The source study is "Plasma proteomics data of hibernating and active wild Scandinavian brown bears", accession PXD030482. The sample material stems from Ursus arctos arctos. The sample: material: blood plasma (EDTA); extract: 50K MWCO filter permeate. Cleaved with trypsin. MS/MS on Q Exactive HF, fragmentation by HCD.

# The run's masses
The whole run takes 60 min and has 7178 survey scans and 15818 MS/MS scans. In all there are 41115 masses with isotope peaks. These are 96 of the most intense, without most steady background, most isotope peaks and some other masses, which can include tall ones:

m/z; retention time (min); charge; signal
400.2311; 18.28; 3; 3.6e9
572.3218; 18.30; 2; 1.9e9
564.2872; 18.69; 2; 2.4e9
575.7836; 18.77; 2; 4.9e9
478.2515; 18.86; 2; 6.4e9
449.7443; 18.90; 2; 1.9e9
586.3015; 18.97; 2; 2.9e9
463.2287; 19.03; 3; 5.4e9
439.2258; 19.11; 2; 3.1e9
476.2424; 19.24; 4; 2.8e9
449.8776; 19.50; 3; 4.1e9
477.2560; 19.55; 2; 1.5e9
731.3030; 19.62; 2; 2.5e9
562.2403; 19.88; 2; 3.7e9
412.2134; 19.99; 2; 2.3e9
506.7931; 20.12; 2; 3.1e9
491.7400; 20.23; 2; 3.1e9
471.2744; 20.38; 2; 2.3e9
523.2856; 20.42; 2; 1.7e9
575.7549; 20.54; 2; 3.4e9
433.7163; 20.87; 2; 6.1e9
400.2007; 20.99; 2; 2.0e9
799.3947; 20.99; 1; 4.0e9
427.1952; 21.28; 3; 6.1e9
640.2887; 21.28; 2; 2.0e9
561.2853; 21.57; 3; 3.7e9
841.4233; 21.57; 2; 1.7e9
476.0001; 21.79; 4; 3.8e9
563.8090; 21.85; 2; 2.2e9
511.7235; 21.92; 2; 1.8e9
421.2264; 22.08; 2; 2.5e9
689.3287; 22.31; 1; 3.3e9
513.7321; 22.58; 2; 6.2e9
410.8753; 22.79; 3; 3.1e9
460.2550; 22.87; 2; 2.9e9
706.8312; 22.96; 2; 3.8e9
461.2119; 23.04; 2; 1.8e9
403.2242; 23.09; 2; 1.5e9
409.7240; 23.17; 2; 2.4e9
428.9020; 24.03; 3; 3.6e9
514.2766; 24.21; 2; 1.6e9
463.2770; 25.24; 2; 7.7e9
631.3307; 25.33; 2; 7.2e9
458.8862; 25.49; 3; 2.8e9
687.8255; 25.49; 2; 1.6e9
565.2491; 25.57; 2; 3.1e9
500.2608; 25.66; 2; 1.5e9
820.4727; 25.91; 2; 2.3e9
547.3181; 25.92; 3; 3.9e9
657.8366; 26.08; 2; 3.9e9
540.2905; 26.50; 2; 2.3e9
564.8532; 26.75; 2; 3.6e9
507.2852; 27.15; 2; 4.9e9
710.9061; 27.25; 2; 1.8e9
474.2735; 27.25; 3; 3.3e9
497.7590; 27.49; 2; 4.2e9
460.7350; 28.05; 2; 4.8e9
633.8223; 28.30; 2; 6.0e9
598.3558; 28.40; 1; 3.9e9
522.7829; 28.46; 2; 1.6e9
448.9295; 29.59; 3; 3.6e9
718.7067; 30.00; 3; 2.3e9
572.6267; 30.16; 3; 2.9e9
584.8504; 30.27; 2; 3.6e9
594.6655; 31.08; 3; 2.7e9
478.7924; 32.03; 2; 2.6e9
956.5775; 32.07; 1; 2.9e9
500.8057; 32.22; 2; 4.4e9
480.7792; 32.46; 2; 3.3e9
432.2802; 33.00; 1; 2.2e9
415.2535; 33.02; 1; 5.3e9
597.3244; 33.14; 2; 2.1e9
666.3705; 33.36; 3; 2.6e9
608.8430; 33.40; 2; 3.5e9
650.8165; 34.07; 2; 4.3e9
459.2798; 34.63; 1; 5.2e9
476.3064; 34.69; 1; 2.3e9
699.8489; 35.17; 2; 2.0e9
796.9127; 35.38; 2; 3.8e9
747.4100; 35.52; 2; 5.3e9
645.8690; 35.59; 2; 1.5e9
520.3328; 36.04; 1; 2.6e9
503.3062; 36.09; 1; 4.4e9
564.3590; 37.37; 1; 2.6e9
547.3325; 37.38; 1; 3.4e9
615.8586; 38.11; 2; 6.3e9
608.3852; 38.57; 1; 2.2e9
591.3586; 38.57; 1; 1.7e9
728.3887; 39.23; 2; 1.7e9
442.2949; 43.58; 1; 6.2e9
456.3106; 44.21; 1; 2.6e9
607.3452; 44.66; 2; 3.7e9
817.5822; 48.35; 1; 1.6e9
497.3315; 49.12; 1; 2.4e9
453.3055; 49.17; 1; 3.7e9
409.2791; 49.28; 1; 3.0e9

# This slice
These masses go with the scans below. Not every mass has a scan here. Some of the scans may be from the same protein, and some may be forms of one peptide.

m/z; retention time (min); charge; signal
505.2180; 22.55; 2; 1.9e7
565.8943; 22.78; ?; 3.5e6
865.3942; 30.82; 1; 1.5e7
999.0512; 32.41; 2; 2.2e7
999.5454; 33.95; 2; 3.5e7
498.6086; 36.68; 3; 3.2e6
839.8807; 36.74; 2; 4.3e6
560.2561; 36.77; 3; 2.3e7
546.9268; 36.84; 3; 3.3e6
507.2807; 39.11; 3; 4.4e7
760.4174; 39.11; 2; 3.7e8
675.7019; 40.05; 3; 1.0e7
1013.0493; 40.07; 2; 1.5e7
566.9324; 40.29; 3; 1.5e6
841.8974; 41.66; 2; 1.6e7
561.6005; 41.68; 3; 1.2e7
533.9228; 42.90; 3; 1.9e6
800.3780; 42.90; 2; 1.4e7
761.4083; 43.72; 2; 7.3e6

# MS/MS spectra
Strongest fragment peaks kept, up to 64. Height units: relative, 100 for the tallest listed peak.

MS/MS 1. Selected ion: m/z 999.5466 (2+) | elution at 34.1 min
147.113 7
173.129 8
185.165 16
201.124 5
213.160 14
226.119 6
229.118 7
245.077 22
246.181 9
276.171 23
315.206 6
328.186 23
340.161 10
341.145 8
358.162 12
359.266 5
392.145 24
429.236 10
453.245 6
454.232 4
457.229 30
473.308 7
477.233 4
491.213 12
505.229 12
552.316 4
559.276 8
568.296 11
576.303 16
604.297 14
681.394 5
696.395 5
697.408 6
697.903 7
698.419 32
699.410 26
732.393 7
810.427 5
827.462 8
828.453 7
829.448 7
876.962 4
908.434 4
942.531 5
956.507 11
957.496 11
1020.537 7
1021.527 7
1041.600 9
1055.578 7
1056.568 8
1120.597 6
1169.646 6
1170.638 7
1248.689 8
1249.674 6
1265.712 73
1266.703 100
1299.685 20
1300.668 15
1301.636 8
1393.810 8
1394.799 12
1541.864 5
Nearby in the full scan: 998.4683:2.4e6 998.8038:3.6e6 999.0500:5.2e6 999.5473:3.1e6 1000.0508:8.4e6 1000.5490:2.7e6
Peaks accounted for: y1+ 147.11 | y2+ 246.18 | y3+ 359.27 | y4+ 473.31 | y6+ 699.41 | y7+ 828.45 | y8+ 957.50 | y9+ 1056.57 | y10+ 1169.65 | y11+ 1266.70 | y12+ 1394.80 | y12++ 697.90 | y13+ 1541.86 | b2+ 213.16 | b3+ 328.19 | b4+ 457.23 | b5+ 604.30 | b6+ 732.39 | b7+ 829.45 | b8+ 942.53 | b9+ 1041.60 | b10+ 1170.64 | b11+ 1299.69 | b15++ 876.96 | y7-H2O+ 810.43 | y11-H2O+ 1248.69 | y11-NH3+ 1249.67 | a2+ 185.17 | a4+ 429.24 | a5+ 576.30 | int. LD-CO 201.12 | int. LD 229.12 | int. DE 245.08 | int. FK 276.17 | int. PQ(deam)N 341.15 | int. LDE 358.16 | int. DEF 392.15 | int. PQ(deam)NL 454.23 | int. LDEF 505.23 | int. PLVEE 568.30
Top candidate: VLDEFKPLVEEPQ(deam)NLVK (fair) or VLDEFKPLVEEPQN(deam)LVK (speculative)
Source protein: Albumin (ALB, A0A384C9B0, Ursus maritimus)

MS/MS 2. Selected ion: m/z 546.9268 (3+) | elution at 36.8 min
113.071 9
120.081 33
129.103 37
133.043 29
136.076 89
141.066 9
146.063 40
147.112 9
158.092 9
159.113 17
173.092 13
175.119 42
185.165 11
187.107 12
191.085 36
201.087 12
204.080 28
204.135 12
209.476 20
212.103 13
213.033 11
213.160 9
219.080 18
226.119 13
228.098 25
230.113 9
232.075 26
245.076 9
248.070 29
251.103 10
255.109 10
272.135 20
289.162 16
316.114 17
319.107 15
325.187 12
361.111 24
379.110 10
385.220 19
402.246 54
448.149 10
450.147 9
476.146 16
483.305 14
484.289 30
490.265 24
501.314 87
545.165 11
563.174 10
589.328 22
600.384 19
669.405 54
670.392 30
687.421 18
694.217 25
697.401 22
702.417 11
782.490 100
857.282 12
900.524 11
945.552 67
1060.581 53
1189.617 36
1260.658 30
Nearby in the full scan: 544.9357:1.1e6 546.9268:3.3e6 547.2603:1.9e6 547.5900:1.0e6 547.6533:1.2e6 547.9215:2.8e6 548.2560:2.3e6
Peaks accounted for: y1+ 175.12 | y2+ 289.16 | y3+ 402.25 | y4+ 501.31 | y5+ 600.38 | y6+ 669.41 | y7+ 782.49 | y8+ 945.55 | y9+ 1060.58 | y10+ 1189.62 | y11+ 1260.66 | b2+ 219.08 | b3+ 379.11 | b4+ 450.15 | b6+ 694.22 | b7+ 857.28 | y1-NH3+ 158.09 | y2-NH3+ 272.14 | y3-NH3+ 385.22 | y4-H2O+ 483.31 | y4-NH3+ 484.29 | a2+ 191.09 | int. AE-CO 173.09 | int. VL-CO 185.17 | int. AE 201.09 | int. C(cam)A-CO 204.08 | int. VL 213.16 | int. C(cam)A 232.08 | int. ED 245.08 | int. SC(cam) 248.07 | int. AED 316.11 | int. SC(cam)A 319.11 | int. SC(cam)AE 448.15 | int. C(cam)AED 476.15 | imm(C(cam)) 133.04 | imm(Y) 136.08
Top candidate: MSC(cam)AEDYLS(-h2o)VVLNR (good)
Source protein: Albumin (ALB, A0A384C9B0, Ursus maritimus)

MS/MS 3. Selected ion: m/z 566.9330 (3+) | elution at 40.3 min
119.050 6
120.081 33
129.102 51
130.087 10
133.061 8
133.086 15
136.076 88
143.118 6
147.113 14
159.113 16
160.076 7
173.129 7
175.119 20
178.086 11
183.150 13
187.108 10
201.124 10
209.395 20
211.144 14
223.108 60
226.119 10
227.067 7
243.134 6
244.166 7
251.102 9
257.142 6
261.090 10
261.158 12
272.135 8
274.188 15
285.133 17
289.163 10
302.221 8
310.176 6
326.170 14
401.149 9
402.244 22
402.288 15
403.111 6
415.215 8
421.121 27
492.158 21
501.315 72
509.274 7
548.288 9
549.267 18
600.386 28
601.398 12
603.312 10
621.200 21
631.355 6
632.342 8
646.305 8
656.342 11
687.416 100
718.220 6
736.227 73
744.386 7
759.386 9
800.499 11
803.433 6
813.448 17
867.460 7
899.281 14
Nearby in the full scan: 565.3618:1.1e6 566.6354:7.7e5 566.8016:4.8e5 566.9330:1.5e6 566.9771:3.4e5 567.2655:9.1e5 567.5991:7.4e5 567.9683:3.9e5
Against scan 2, the neutral mass is about 60.02 Da heavier. The peaks in common include scan 2's y1+, y2+, y3+, y4+ and y5+.
Peaks accounted for: y1+ 175.12 | y2+ 289.16 | y3+ 402.24 | y4+ 501.32 | y5+ 600.39 | y6+ 687.42 | y7+ 800.50 | b2+ 261.09 | b3+ 421.12 | b4+ 492.16 | b5+ 621.20 | b6+ 736.23 | y2-NH3+ 272.14 | b3-H2O+ 403.11 | b6-H2O+ 718.22 | int. SV-CO 159.11 | int. LS-CO 173.13 | int. SV 187.11 | int. LS 201.12 | imm(Y) 136.08
Top candidate: (+26)-M(ox)SC(cam)AEDYLSVVLNR (good)
Source protein: Albumin (ALB, A0A384C9B0, Ursus maritimus)

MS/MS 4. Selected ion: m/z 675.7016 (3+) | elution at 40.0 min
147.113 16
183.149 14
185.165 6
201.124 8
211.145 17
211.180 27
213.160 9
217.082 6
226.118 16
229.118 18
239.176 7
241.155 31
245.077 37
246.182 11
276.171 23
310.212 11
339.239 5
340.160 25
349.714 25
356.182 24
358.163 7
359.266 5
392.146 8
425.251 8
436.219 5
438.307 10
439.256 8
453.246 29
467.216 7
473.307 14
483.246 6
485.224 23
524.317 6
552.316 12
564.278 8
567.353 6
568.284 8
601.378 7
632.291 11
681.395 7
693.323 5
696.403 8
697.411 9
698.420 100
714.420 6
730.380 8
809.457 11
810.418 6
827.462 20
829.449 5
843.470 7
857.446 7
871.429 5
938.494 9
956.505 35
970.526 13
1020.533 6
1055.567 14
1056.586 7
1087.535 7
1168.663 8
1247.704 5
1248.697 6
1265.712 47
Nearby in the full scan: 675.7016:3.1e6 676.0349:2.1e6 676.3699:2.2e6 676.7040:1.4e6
Peaks accounted for: y1+ 147.11 | y2+ 246.18 | y3+ 359.27 | y4+ 473.31 | y6+ 698.42 | y6++ 349.71 | y7+ 827.46 | y8+ 956.51 | y9+ 1055.57 | y10+ 1168.66 | y11+ 1265.71 | y12++ 697.41 | b2+ 241.16 | b3+ 356.18 | b4+ 485.22 | b5+ 632.29 | b7+ 857.45 | b8+ 970.53 | y6-NH3+ 681.40 | y7-H2O+ 809.46 | y8-H2O+ 938.49 | y11-H2O+ 1247.70 | y11-NH3+ 1248.70 | b4-H2O+ 467.22 | a2+ 213.16 | a7+ 829.45 | int. PL-CO 183.15 | int. LD-CO 201.12 | int. PL 211.15 | int. DE-CO 217.08 | int. PQ 226.12 | int. LD 229.12 | int. DE 245.08 | int. FK 276.17 | int. PLV 310.21 | int. KPL 339.24 | int. PQN 340.16 | int. LDE 358.16 | int. DEF 392.15 | int. KPLV 438.31 | int. PLVE 439.26 | int. PQNL 453.25 | int. PQNLV 552.32
Top candidate: (fo)-VLDEFKPLVEEPQNLVK (good)
Source protein: Albumin (ALB, A0A384C9B0, Ursus maritimus)

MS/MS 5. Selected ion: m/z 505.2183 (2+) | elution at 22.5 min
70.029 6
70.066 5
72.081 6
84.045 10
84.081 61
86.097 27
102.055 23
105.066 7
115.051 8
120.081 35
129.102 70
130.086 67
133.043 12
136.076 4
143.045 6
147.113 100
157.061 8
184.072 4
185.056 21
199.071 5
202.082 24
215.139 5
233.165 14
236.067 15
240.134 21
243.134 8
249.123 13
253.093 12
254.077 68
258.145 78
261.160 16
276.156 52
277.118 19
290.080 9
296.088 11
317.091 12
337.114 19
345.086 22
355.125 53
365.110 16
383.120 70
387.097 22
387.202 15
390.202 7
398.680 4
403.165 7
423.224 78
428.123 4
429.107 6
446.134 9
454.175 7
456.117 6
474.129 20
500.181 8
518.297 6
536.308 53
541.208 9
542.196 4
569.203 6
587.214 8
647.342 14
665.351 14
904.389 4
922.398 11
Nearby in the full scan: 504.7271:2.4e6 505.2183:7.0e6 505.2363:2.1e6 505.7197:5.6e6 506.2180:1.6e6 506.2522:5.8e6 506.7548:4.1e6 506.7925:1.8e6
Peaks accounted for: y1+ 147.11 | y2+ 276.16 | y3+ 423.22 | y4+ 536.31 | y5+ 665.35 | y7+ 922.40 | b2+ 185.06 | b3+ 345.09 | b4+ 474.13 | b5+ 587.21 | y1-H2O+ 129.10 | y1-NH3+ 130.09 | y2-H2O+ 258.15 | y4-H2O+ 518.30 | y5-H2O+ 647.34 | y7-H2O+ 904.39 | b4-H2O+ 456.12 | b5-H2O+ 569.20 | a2+ 157.06 | a3+ 317.09 | a4+ 446.13 | int. EL-CO 215.14 | int. LF-CO 233.17 | int. EL 243.13 | int. FE-CO 249.12 | int. LF 261.16 | int. FE 277.12 | int. C(cam)E 290.08 | int. N(-nh3)C(cam)E 387.10 | int. ELF 390.20 | int. C(cam)EL 403.17 | int. N(-nh3)C(cam)EL 500.18 | imm(E-H2O) 84.05 | imm(K-NH3) 84.08 | imm(L/I) 86.10 | imm(E) 102.06 | imm(F) 120.08 | imm(C(cam)) 133.04
Top candidate: SN(-nh3)C(cam)ELFEK (fair)
Source protein: Albumin (ALB, A0A384C9B0, Ursus maritimus), if the peptide is right

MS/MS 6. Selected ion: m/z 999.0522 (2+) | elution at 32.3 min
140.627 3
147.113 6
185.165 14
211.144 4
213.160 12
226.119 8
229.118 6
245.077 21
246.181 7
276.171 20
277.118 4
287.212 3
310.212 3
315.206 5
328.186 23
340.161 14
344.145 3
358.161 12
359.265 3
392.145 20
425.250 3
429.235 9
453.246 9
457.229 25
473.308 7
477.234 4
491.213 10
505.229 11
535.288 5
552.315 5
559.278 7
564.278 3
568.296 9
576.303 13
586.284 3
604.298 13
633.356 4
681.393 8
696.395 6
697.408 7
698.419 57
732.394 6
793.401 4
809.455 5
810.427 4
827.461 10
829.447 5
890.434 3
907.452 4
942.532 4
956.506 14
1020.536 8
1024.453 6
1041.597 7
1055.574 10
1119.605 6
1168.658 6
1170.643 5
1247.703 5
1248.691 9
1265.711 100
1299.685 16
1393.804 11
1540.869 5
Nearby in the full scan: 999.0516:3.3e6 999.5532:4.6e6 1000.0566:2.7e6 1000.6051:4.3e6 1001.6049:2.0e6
Relative to scan 4, this peptide measures about 27.99 Da lighter. Shared peaks include scan 4's y4+, y6+, y7+, y8+, y9+, y10+, y11+ and y12++. Shifted by that mass: scan 4's b2+ to 213.16, b3+ to 328.19, b4+ to 457.23, b5+ to 604.30, b7+ to 829.45.
Peaks accounted for: y1+ 147.11 | y2+ 246.18 | y3+ 359.27 | y4+ 473.31 | y6+ 698.42 | y7+ 827.46 | y8+ 956.51 | y9+ 1055.57 | y10+ 1168.66 | y11+ 1265.71 | y11++ 633.36 | y12+ 1393.80 | y12++ 697.41 | y13+ 1540.87 | b2+ 213.16 | b3+ 328.19 | b4+ 457.23 | b5+ 604.30 | b6+ 732.39 | b7+ 829.45 | b8+ 942.53 | b9+ 1041.60 | b10+ 1170.64 | b11+ 1299.69 | y6-NH3+ 681.39 | y7-H2O+ 809.46 | y11-H2O+ 1247.70 | y11-NH3+ 1248.69 | b5-H2O+ 586.28 | a2+ 185.17 | a4+ 429.24 | a5+ 576.30 | int. PL 211.14 | int. PQ 226.12 | int. LD 229.12 | int. DE 245.08 | int. FK 276.17 | int. EF 277.12 | int. PLV 310.21 | int. PQN 340.16 | int. LDE 358.16 | int. DEF 392.15 | int. PQNL 453.25 | int. LDEF 505.23 | int. PQNLV 552.32 | int. PLVEE 568.30
Top candidate: VLDEFKPLVEEPQNLVK (firm)
Source protein: Albumin (ALB, A0A384C9B0, Ursus maritimus)

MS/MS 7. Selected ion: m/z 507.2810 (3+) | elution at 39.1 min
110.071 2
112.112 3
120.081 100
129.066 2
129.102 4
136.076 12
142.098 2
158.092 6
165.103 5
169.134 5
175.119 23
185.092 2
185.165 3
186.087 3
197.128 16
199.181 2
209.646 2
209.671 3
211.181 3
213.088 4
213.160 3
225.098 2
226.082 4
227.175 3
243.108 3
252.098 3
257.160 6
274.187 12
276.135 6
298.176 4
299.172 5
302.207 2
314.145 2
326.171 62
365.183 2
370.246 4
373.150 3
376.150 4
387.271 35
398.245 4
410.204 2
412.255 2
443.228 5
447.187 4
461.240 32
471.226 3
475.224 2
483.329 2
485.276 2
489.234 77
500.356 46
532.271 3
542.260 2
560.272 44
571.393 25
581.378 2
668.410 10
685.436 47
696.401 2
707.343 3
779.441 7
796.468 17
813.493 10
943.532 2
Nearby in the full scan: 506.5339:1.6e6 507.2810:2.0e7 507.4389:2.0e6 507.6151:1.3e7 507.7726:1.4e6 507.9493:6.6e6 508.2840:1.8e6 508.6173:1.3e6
Peaks accounted for: y1+ 175.12 | y2+ 274.19 | y3+ 387.27 | y4+ 500.36 | y5+ 571.39 | y6+ 685.44 | y7+ 813.49 | b2+ 197.13 | b3+ 326.17 | b4+ 489.23 | b5+ 560.27 | b6+ 707.34 | y1-NH3+ 158.09 | y2-NH3+ 257.16 | y3-NH3+ 370.25 | y4-NH3+ 483.33 | y6-NH3+ 668.41 | y7-NH3+ 796.47 | y8-NH3+ 943.53 | b4-H2O+ 471.23 | b5-H2O+ 542.26 | a1+ 112.11 | a2+ 169.13 | a3+ 298.18 | a4+ 461.24 | int. LV-CO 185.17 | int. NA 186.09 | int. LL-CO 199.18 | int. LV 213.16 | int. LL 227.18 | int. QN 243.11 | int. FQ 276.14 | int. NAL 299.17 | int. QNA 314.15 | int. NALL 412.26 | imm(F) 120.08 | imm(Y) 136.08
Top candidate: (+26)-LGEYAFQNALLVR (good)
Source protein: Albumin (ALB, A0A384C9B0, Ursus maritimus)

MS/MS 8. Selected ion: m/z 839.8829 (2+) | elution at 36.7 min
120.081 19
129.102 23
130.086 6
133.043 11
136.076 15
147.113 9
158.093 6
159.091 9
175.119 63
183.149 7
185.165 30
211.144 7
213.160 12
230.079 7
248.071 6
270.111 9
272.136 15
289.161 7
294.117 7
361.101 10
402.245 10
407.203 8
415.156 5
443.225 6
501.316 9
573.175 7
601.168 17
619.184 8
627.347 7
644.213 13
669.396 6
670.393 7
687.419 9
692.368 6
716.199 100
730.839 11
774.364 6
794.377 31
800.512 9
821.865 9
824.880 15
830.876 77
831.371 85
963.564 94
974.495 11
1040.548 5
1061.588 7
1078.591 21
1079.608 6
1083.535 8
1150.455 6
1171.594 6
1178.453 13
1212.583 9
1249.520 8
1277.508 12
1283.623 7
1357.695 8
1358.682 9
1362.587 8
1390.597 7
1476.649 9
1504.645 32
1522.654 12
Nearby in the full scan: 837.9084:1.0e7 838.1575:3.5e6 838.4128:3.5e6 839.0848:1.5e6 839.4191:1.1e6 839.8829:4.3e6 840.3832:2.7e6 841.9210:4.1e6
Relative to scan 2, the neutral mass is about 39.99 Da heavier. The peaks in common include scan 2's y1+, y2+, y3+ and y4+.
Peaks accounted for: y1+ 175.12 | y2+ 289.16 | y3+ 402.25 | y4+ 501.32 | y6+ 687.42 | y7+ 800.51 | y8+ 963.56 | y9+ 1078.59 | y12++ 730.84 | y13++ 774.36 | b5+ 601.17 | b6+ 716.20 | b10+ 1178.45 | b11+ 1277.51 | b12+ 1390.60 | b13+ 1504.65 | y1-NH3+ 158.09 | y2-NH3+ 272.14 | y6-H2O+ 669.40 | y6-NH3+ 670.39 | y10-NH3+ 1212.58 | y11-NH3+ 1283.62 | b3-H2O+ 361.10 | a5+ 573.18 | a10+ 1150.46 | a11+ 1249.52 | a13+ 1476.65 | parent-H2O++ 830.88 | parent-NH3++ 831.37 | int. VL-CO 185.17 | int. VL 213.16 | int. SC(cam) 248.07 | imm(C(cam)) 133.04 | imm(Y) 136.08
Top candidate: MSC(cam)AEDYLSVVLNR, carrying a sodium ion in place of a proton (+21.982 Da) at an undetermined site (good)
Source protein: Albumin (ALB, A0A384C9B0, Ursus maritimus)

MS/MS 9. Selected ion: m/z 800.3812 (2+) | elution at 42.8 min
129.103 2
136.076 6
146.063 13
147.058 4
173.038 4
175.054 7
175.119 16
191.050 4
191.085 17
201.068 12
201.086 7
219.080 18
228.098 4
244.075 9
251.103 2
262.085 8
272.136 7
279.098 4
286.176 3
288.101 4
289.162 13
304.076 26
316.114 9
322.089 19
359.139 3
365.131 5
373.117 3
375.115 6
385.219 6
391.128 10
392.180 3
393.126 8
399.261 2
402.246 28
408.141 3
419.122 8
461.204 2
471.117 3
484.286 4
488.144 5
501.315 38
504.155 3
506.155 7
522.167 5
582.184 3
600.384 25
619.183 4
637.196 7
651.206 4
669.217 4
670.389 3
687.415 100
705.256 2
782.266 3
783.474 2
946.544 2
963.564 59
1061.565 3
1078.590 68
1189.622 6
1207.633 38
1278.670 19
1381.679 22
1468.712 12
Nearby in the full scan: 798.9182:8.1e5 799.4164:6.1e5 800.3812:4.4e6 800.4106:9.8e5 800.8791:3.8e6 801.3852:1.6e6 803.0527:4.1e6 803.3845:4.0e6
Relative to scan 2, the neutral mass is about 39.01 Da lighter. Recurring here: scan 2's b2+, y1+, y2+, y3+, y4+ and y5+.
Peaks accounted for: y1+ 175.12 | y2+ 289.16 | y3+ 402.25 | y4+ 501.32 | y5+ 600.38 | y6+ 687.42 | y8+ 963.56 | y9+ 1078.59 | y10+ 1207.63 | y11+ 1278.67 | y12+ 1381.68 | y13+ 1468.71 | b2+ 219.08 | b3+ 322.09 | b4+ 393.13 | b5+ 522.17 | b6+ 637.20 | y2-NH3+ 272.14 | y3-NH3+ 385.22 | y4-NH3+ 484.29 | y6-NH3+ 670.39 | y7-NH3+ 783.47 | y8-NH3+ 946.54 | y9-NH3+ 1061.57 | y10-H2O+ 1189.62 | b2-H2O+ 201.07 | b3-H2O+ 304.08 | b4-H2O+ 375.12 | b5-H2O+ 504.16 | b6-H2O+ 619.18 | a2+ 191.09 | a4+ 365.13 | int. CA-CO 147.06 | int. SC-H2O 173.04 | int. CA 175.05 | int. SC 191.05 | int. AE 201.09 | int. SCA-H2O 244.08 | int. DY-CO 251.10 | int. SCA 262.09 | int. DY 279.10 | int. SVV 286.18 | int. AED 316.11 | int. SCAE 391.13 | int. DYL 392.18 | int. LSVV 399.26 | int. EDY 408.14 | int. CAED 419.12 | imm(Y) 136.08
Top candidate: MSCAEDYLSVVLNR (firm)
Source protein: Albumin (ALB, A0A384C9B0, Ursus maritimus)

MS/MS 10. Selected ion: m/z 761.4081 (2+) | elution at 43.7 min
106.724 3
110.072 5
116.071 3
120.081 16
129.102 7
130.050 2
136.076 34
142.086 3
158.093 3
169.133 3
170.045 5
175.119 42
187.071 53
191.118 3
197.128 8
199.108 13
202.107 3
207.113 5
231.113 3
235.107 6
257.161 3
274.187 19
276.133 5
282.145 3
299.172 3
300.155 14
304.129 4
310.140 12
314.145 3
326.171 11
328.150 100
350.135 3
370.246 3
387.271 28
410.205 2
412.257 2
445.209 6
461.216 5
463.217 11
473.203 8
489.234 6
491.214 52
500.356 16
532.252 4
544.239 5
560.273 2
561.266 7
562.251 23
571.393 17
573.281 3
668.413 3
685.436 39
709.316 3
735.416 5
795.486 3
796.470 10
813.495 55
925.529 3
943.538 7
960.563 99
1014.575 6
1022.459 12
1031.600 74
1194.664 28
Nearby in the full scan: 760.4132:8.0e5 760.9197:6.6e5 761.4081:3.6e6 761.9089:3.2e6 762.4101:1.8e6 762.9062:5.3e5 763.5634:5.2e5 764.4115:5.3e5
Against scan 7, the neutral mass is about 1.98 Da heavier. The peaks in common include scan 7's y1+, y2+, y3+, y4+, y5+, y6+ and y7+. Shifted by that mass: that scan's b2+ to 199.11, b3+ to 328.15, b4+ to 491.21, b5+ to 562.25, b6+ to 709.32.
Peaks accounted for: y1+ 175.12 | y2+ 274.19 | y3+ 387.27 | y4+ 500.36 | y5+ 571.39 | y6+ 685.44 | y7+ 813.50 | y8+ 960.56 | y9+ 1031.60 | y10+ 1194.66 | b1+ 142.09 | b2+ 199.11 | b3+ 328.15 | b4+ 491.21 | b5+ 562.25 | b6+ 709.32 | b9+ 1022.46 | y1-NH3+ 158.09 | y2-NH3+ 257.16 | y3-NH3+ 370.25 | y6-NH3+ 668.41 | y7-NH3+ 796.47 | y8-NH3+ 943.54 | y9-NH3+ 1014.58 | b3-H2O+ 310.14 | b4-H2O+ 473.20 | b5-H2O+ 544.24 | a3+ 300.16 | a4+ 463.22 | int. GE 187.07 | int. YA-CO 207.11 | int. YA 235.11 | int. FQ 276.13 | int. NAL 299.17 | int. QNA 314.15 | int. GEY 350.14 | int. NALL 412.26 | int. AFQN 461.22 | imm(F) 120.08 | imm(Y) 136.08
Top candidate: (fo)-LGEYAFQNALLVR (good)
Source protein: Albumin (ALB, A0A384C9B0, Ursus maritimus)

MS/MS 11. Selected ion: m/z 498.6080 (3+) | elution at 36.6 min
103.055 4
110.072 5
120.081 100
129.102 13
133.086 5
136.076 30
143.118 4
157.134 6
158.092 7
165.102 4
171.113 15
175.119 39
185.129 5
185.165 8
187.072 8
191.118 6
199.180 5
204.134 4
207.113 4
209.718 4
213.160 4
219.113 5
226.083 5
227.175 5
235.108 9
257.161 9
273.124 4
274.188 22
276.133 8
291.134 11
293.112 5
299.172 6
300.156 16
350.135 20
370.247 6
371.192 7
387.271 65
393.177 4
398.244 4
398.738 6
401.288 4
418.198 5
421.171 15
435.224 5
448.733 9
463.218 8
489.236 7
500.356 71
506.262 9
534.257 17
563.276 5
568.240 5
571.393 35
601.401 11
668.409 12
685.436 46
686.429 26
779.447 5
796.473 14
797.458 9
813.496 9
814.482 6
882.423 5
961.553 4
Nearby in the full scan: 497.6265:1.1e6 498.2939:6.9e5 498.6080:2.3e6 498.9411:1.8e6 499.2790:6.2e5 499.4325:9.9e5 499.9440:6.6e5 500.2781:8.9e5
Against scan 7, the neutral mass is about 26.02 Da lighter. The peaks in common include scan 7's y1+, y2+, y3+, y4+, y5+, y6+ and y7+. Shifted by that mass: scan 7's b2+ to 171.11, b3+ to 300.16, b4+ to 463.22, b5+ to 534.26.
Peaks accounted for: y1+ 175.12 | y2+ 274.19 | y3+ 387.27 | y4+ 500.36 | y5+ 571.39 | y6+ 685.44 | y7+ 813.50 | b2+ 171.11 | b3+ 300.16 | b4+ 463.22 | b5+ 534.26 | y1-NH3+ 158.09 | y2-NH3+ 257.16 | y3-NH3+ 370.25 | y6-NH3+ 668.41 | y7-NH3+ 796.47 | y7-NH3++ 398.74 | a2+ 143.12 | a4+ 435.22 | a5+ 506.26 | int. AL-CO 157.13 | int. AL 185.13 | int. LV-CO 185.17 | int. GE 187.07 | int. AF-CO 191.12 | int. LL-CO 199.18 | int. YA-CO 207.11 | int. LV 213.16 | int. AF 219.11 | int. LL 227.18 | int. YA 235.11 | int. FQ 276.13 | int. EY 293.11 | int. NAL 299.17 | int. GEY 350.14 | int. GEYA 421.17 | imm(F) 120.08 | imm(Y) 136.08
Top candidate: LGEYAFQNALLVR (firm)
Source protein: Albumin (ALB, A0A384C9B0, Ursus maritimus)

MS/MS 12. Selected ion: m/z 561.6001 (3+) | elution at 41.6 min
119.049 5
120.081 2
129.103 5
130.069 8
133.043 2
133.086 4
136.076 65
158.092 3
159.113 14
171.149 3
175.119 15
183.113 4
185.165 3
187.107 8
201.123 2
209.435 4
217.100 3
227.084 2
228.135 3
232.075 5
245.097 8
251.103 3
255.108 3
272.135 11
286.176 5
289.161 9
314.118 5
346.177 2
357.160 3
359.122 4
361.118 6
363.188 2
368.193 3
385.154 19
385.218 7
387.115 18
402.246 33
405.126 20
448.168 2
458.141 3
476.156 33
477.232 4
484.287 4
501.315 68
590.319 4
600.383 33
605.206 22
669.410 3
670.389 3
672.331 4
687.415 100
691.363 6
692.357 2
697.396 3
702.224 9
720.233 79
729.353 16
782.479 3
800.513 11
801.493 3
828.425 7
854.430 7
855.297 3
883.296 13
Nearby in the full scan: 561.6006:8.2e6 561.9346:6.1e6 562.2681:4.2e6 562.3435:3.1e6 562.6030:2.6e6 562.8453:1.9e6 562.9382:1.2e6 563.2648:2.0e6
Against scan 3, the neutral mass is about 16.00 Da lighter. Recurring here: scan 3's y1+, y2+, y3+, y4+, y5+ and y6+. Moved by the same mass: that scan's b2+ to 245.10, b3+ to 405.13, b5+ to 605.21, b6+ to 720.23.
Peaks accounted for: y1+ 175.12 | y2+ 289.16 | y3+ 402.25 | y4+ 501.32 | y5+ 600.38 | y6+ 687.42 | b2+ 245.10 | b3+ 405.13 | b5+ 605.21 | b6+ 720.23 | b7+ 883.30 | y1-NH3+ 158.09 | y2-NH3+ 272.14 | y3-NH3+ 385.22 | y4-NH3+ 484.29 | y6-H2O+ 669.41 | y6-NH3+ 670.39 | b2-H2O+ 227.08 | b3-H2O+ 387.12 | b6-H2O+ 702.22 | a1+ 130.07 | a2+ 217.10 | a7+ 855.30 | int. SV-CO 159.11 | int. LS-H2O 183.11 | int. SV 187.11 | int. LS 201.12 | int. LN 228.14 | int. C(cam)A 232.08 | int. SVV 286.18 | int. C(cam)AE 361.12 | imm(C(cam)) 133.04 | imm(Y) 136.08
Top candidate: (+26)-MSC(cam)AEDYLSVVLNR (good)
Source protein: Albumin (ALB, A0A384C9B0, Ursus maritimus)

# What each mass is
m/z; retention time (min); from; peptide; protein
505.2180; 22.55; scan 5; SN(-nh3)C(cam)ELFEK (uncertain); ALB, if the peptide is right
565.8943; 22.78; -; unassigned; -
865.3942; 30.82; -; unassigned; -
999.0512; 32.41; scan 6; VLDEFKPLVEEPQNLVK; ALB
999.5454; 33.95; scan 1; VLDEFKPLVEEPQ(deam)NLVK (site uncertain); ALB
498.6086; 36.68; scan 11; LGEYAFQNALLVR; ALB
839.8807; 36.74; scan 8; MSC(cam)AEDYLSVVLNR with a sodium ion in place of a proton (+21.982 Da) (unlocalised); ALB
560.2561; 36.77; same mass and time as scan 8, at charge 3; MSC(cam)AEDYLSVVLNR, carrying a sodium ion in place of a proton (+21.982 Da) at an undetermined site; ALB
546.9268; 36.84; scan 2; MSC(cam)AEDYLS(-h2o)VVLNR; ALB
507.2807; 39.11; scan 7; (+26)-LGEYAFQNALLVR; ALB
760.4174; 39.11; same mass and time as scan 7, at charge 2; (+26)-LGEYAFQNALLVR; ALB
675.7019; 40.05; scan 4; (fo)-VLDEFKPLVEEPQNLVK; ALB
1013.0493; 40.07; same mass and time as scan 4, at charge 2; (fo)-VLDEFKPLVEEPQNLVK; ALB
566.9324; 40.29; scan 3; (+26)-M(ox)SC(cam)AEDYLSVVLNR; ALB
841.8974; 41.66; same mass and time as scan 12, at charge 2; (+26)-MSC(cam)AEDYLSVVLNR; ALB
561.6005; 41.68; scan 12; (+26)-MSC(cam)AEDYLSVVLNR; ALB
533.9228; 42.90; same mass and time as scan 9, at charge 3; MSCAEDYLSVVLNR; ALB
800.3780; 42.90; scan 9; MSCAEDYLSVVLNR; ALB
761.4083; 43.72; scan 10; (fo)-LGEYAFQNALLVR; ALB

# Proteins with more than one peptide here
- Scans 1, 2, 3, 4, 6, 7, 8, 9, 10, 11 and 12: 3 peptides of Albumin (ALB, A0A384C9B0, Ursus maritimus). These scans cover residues 397-413, 422-434 and 470-483 of its 608 residues. Scan 5 may belong here too.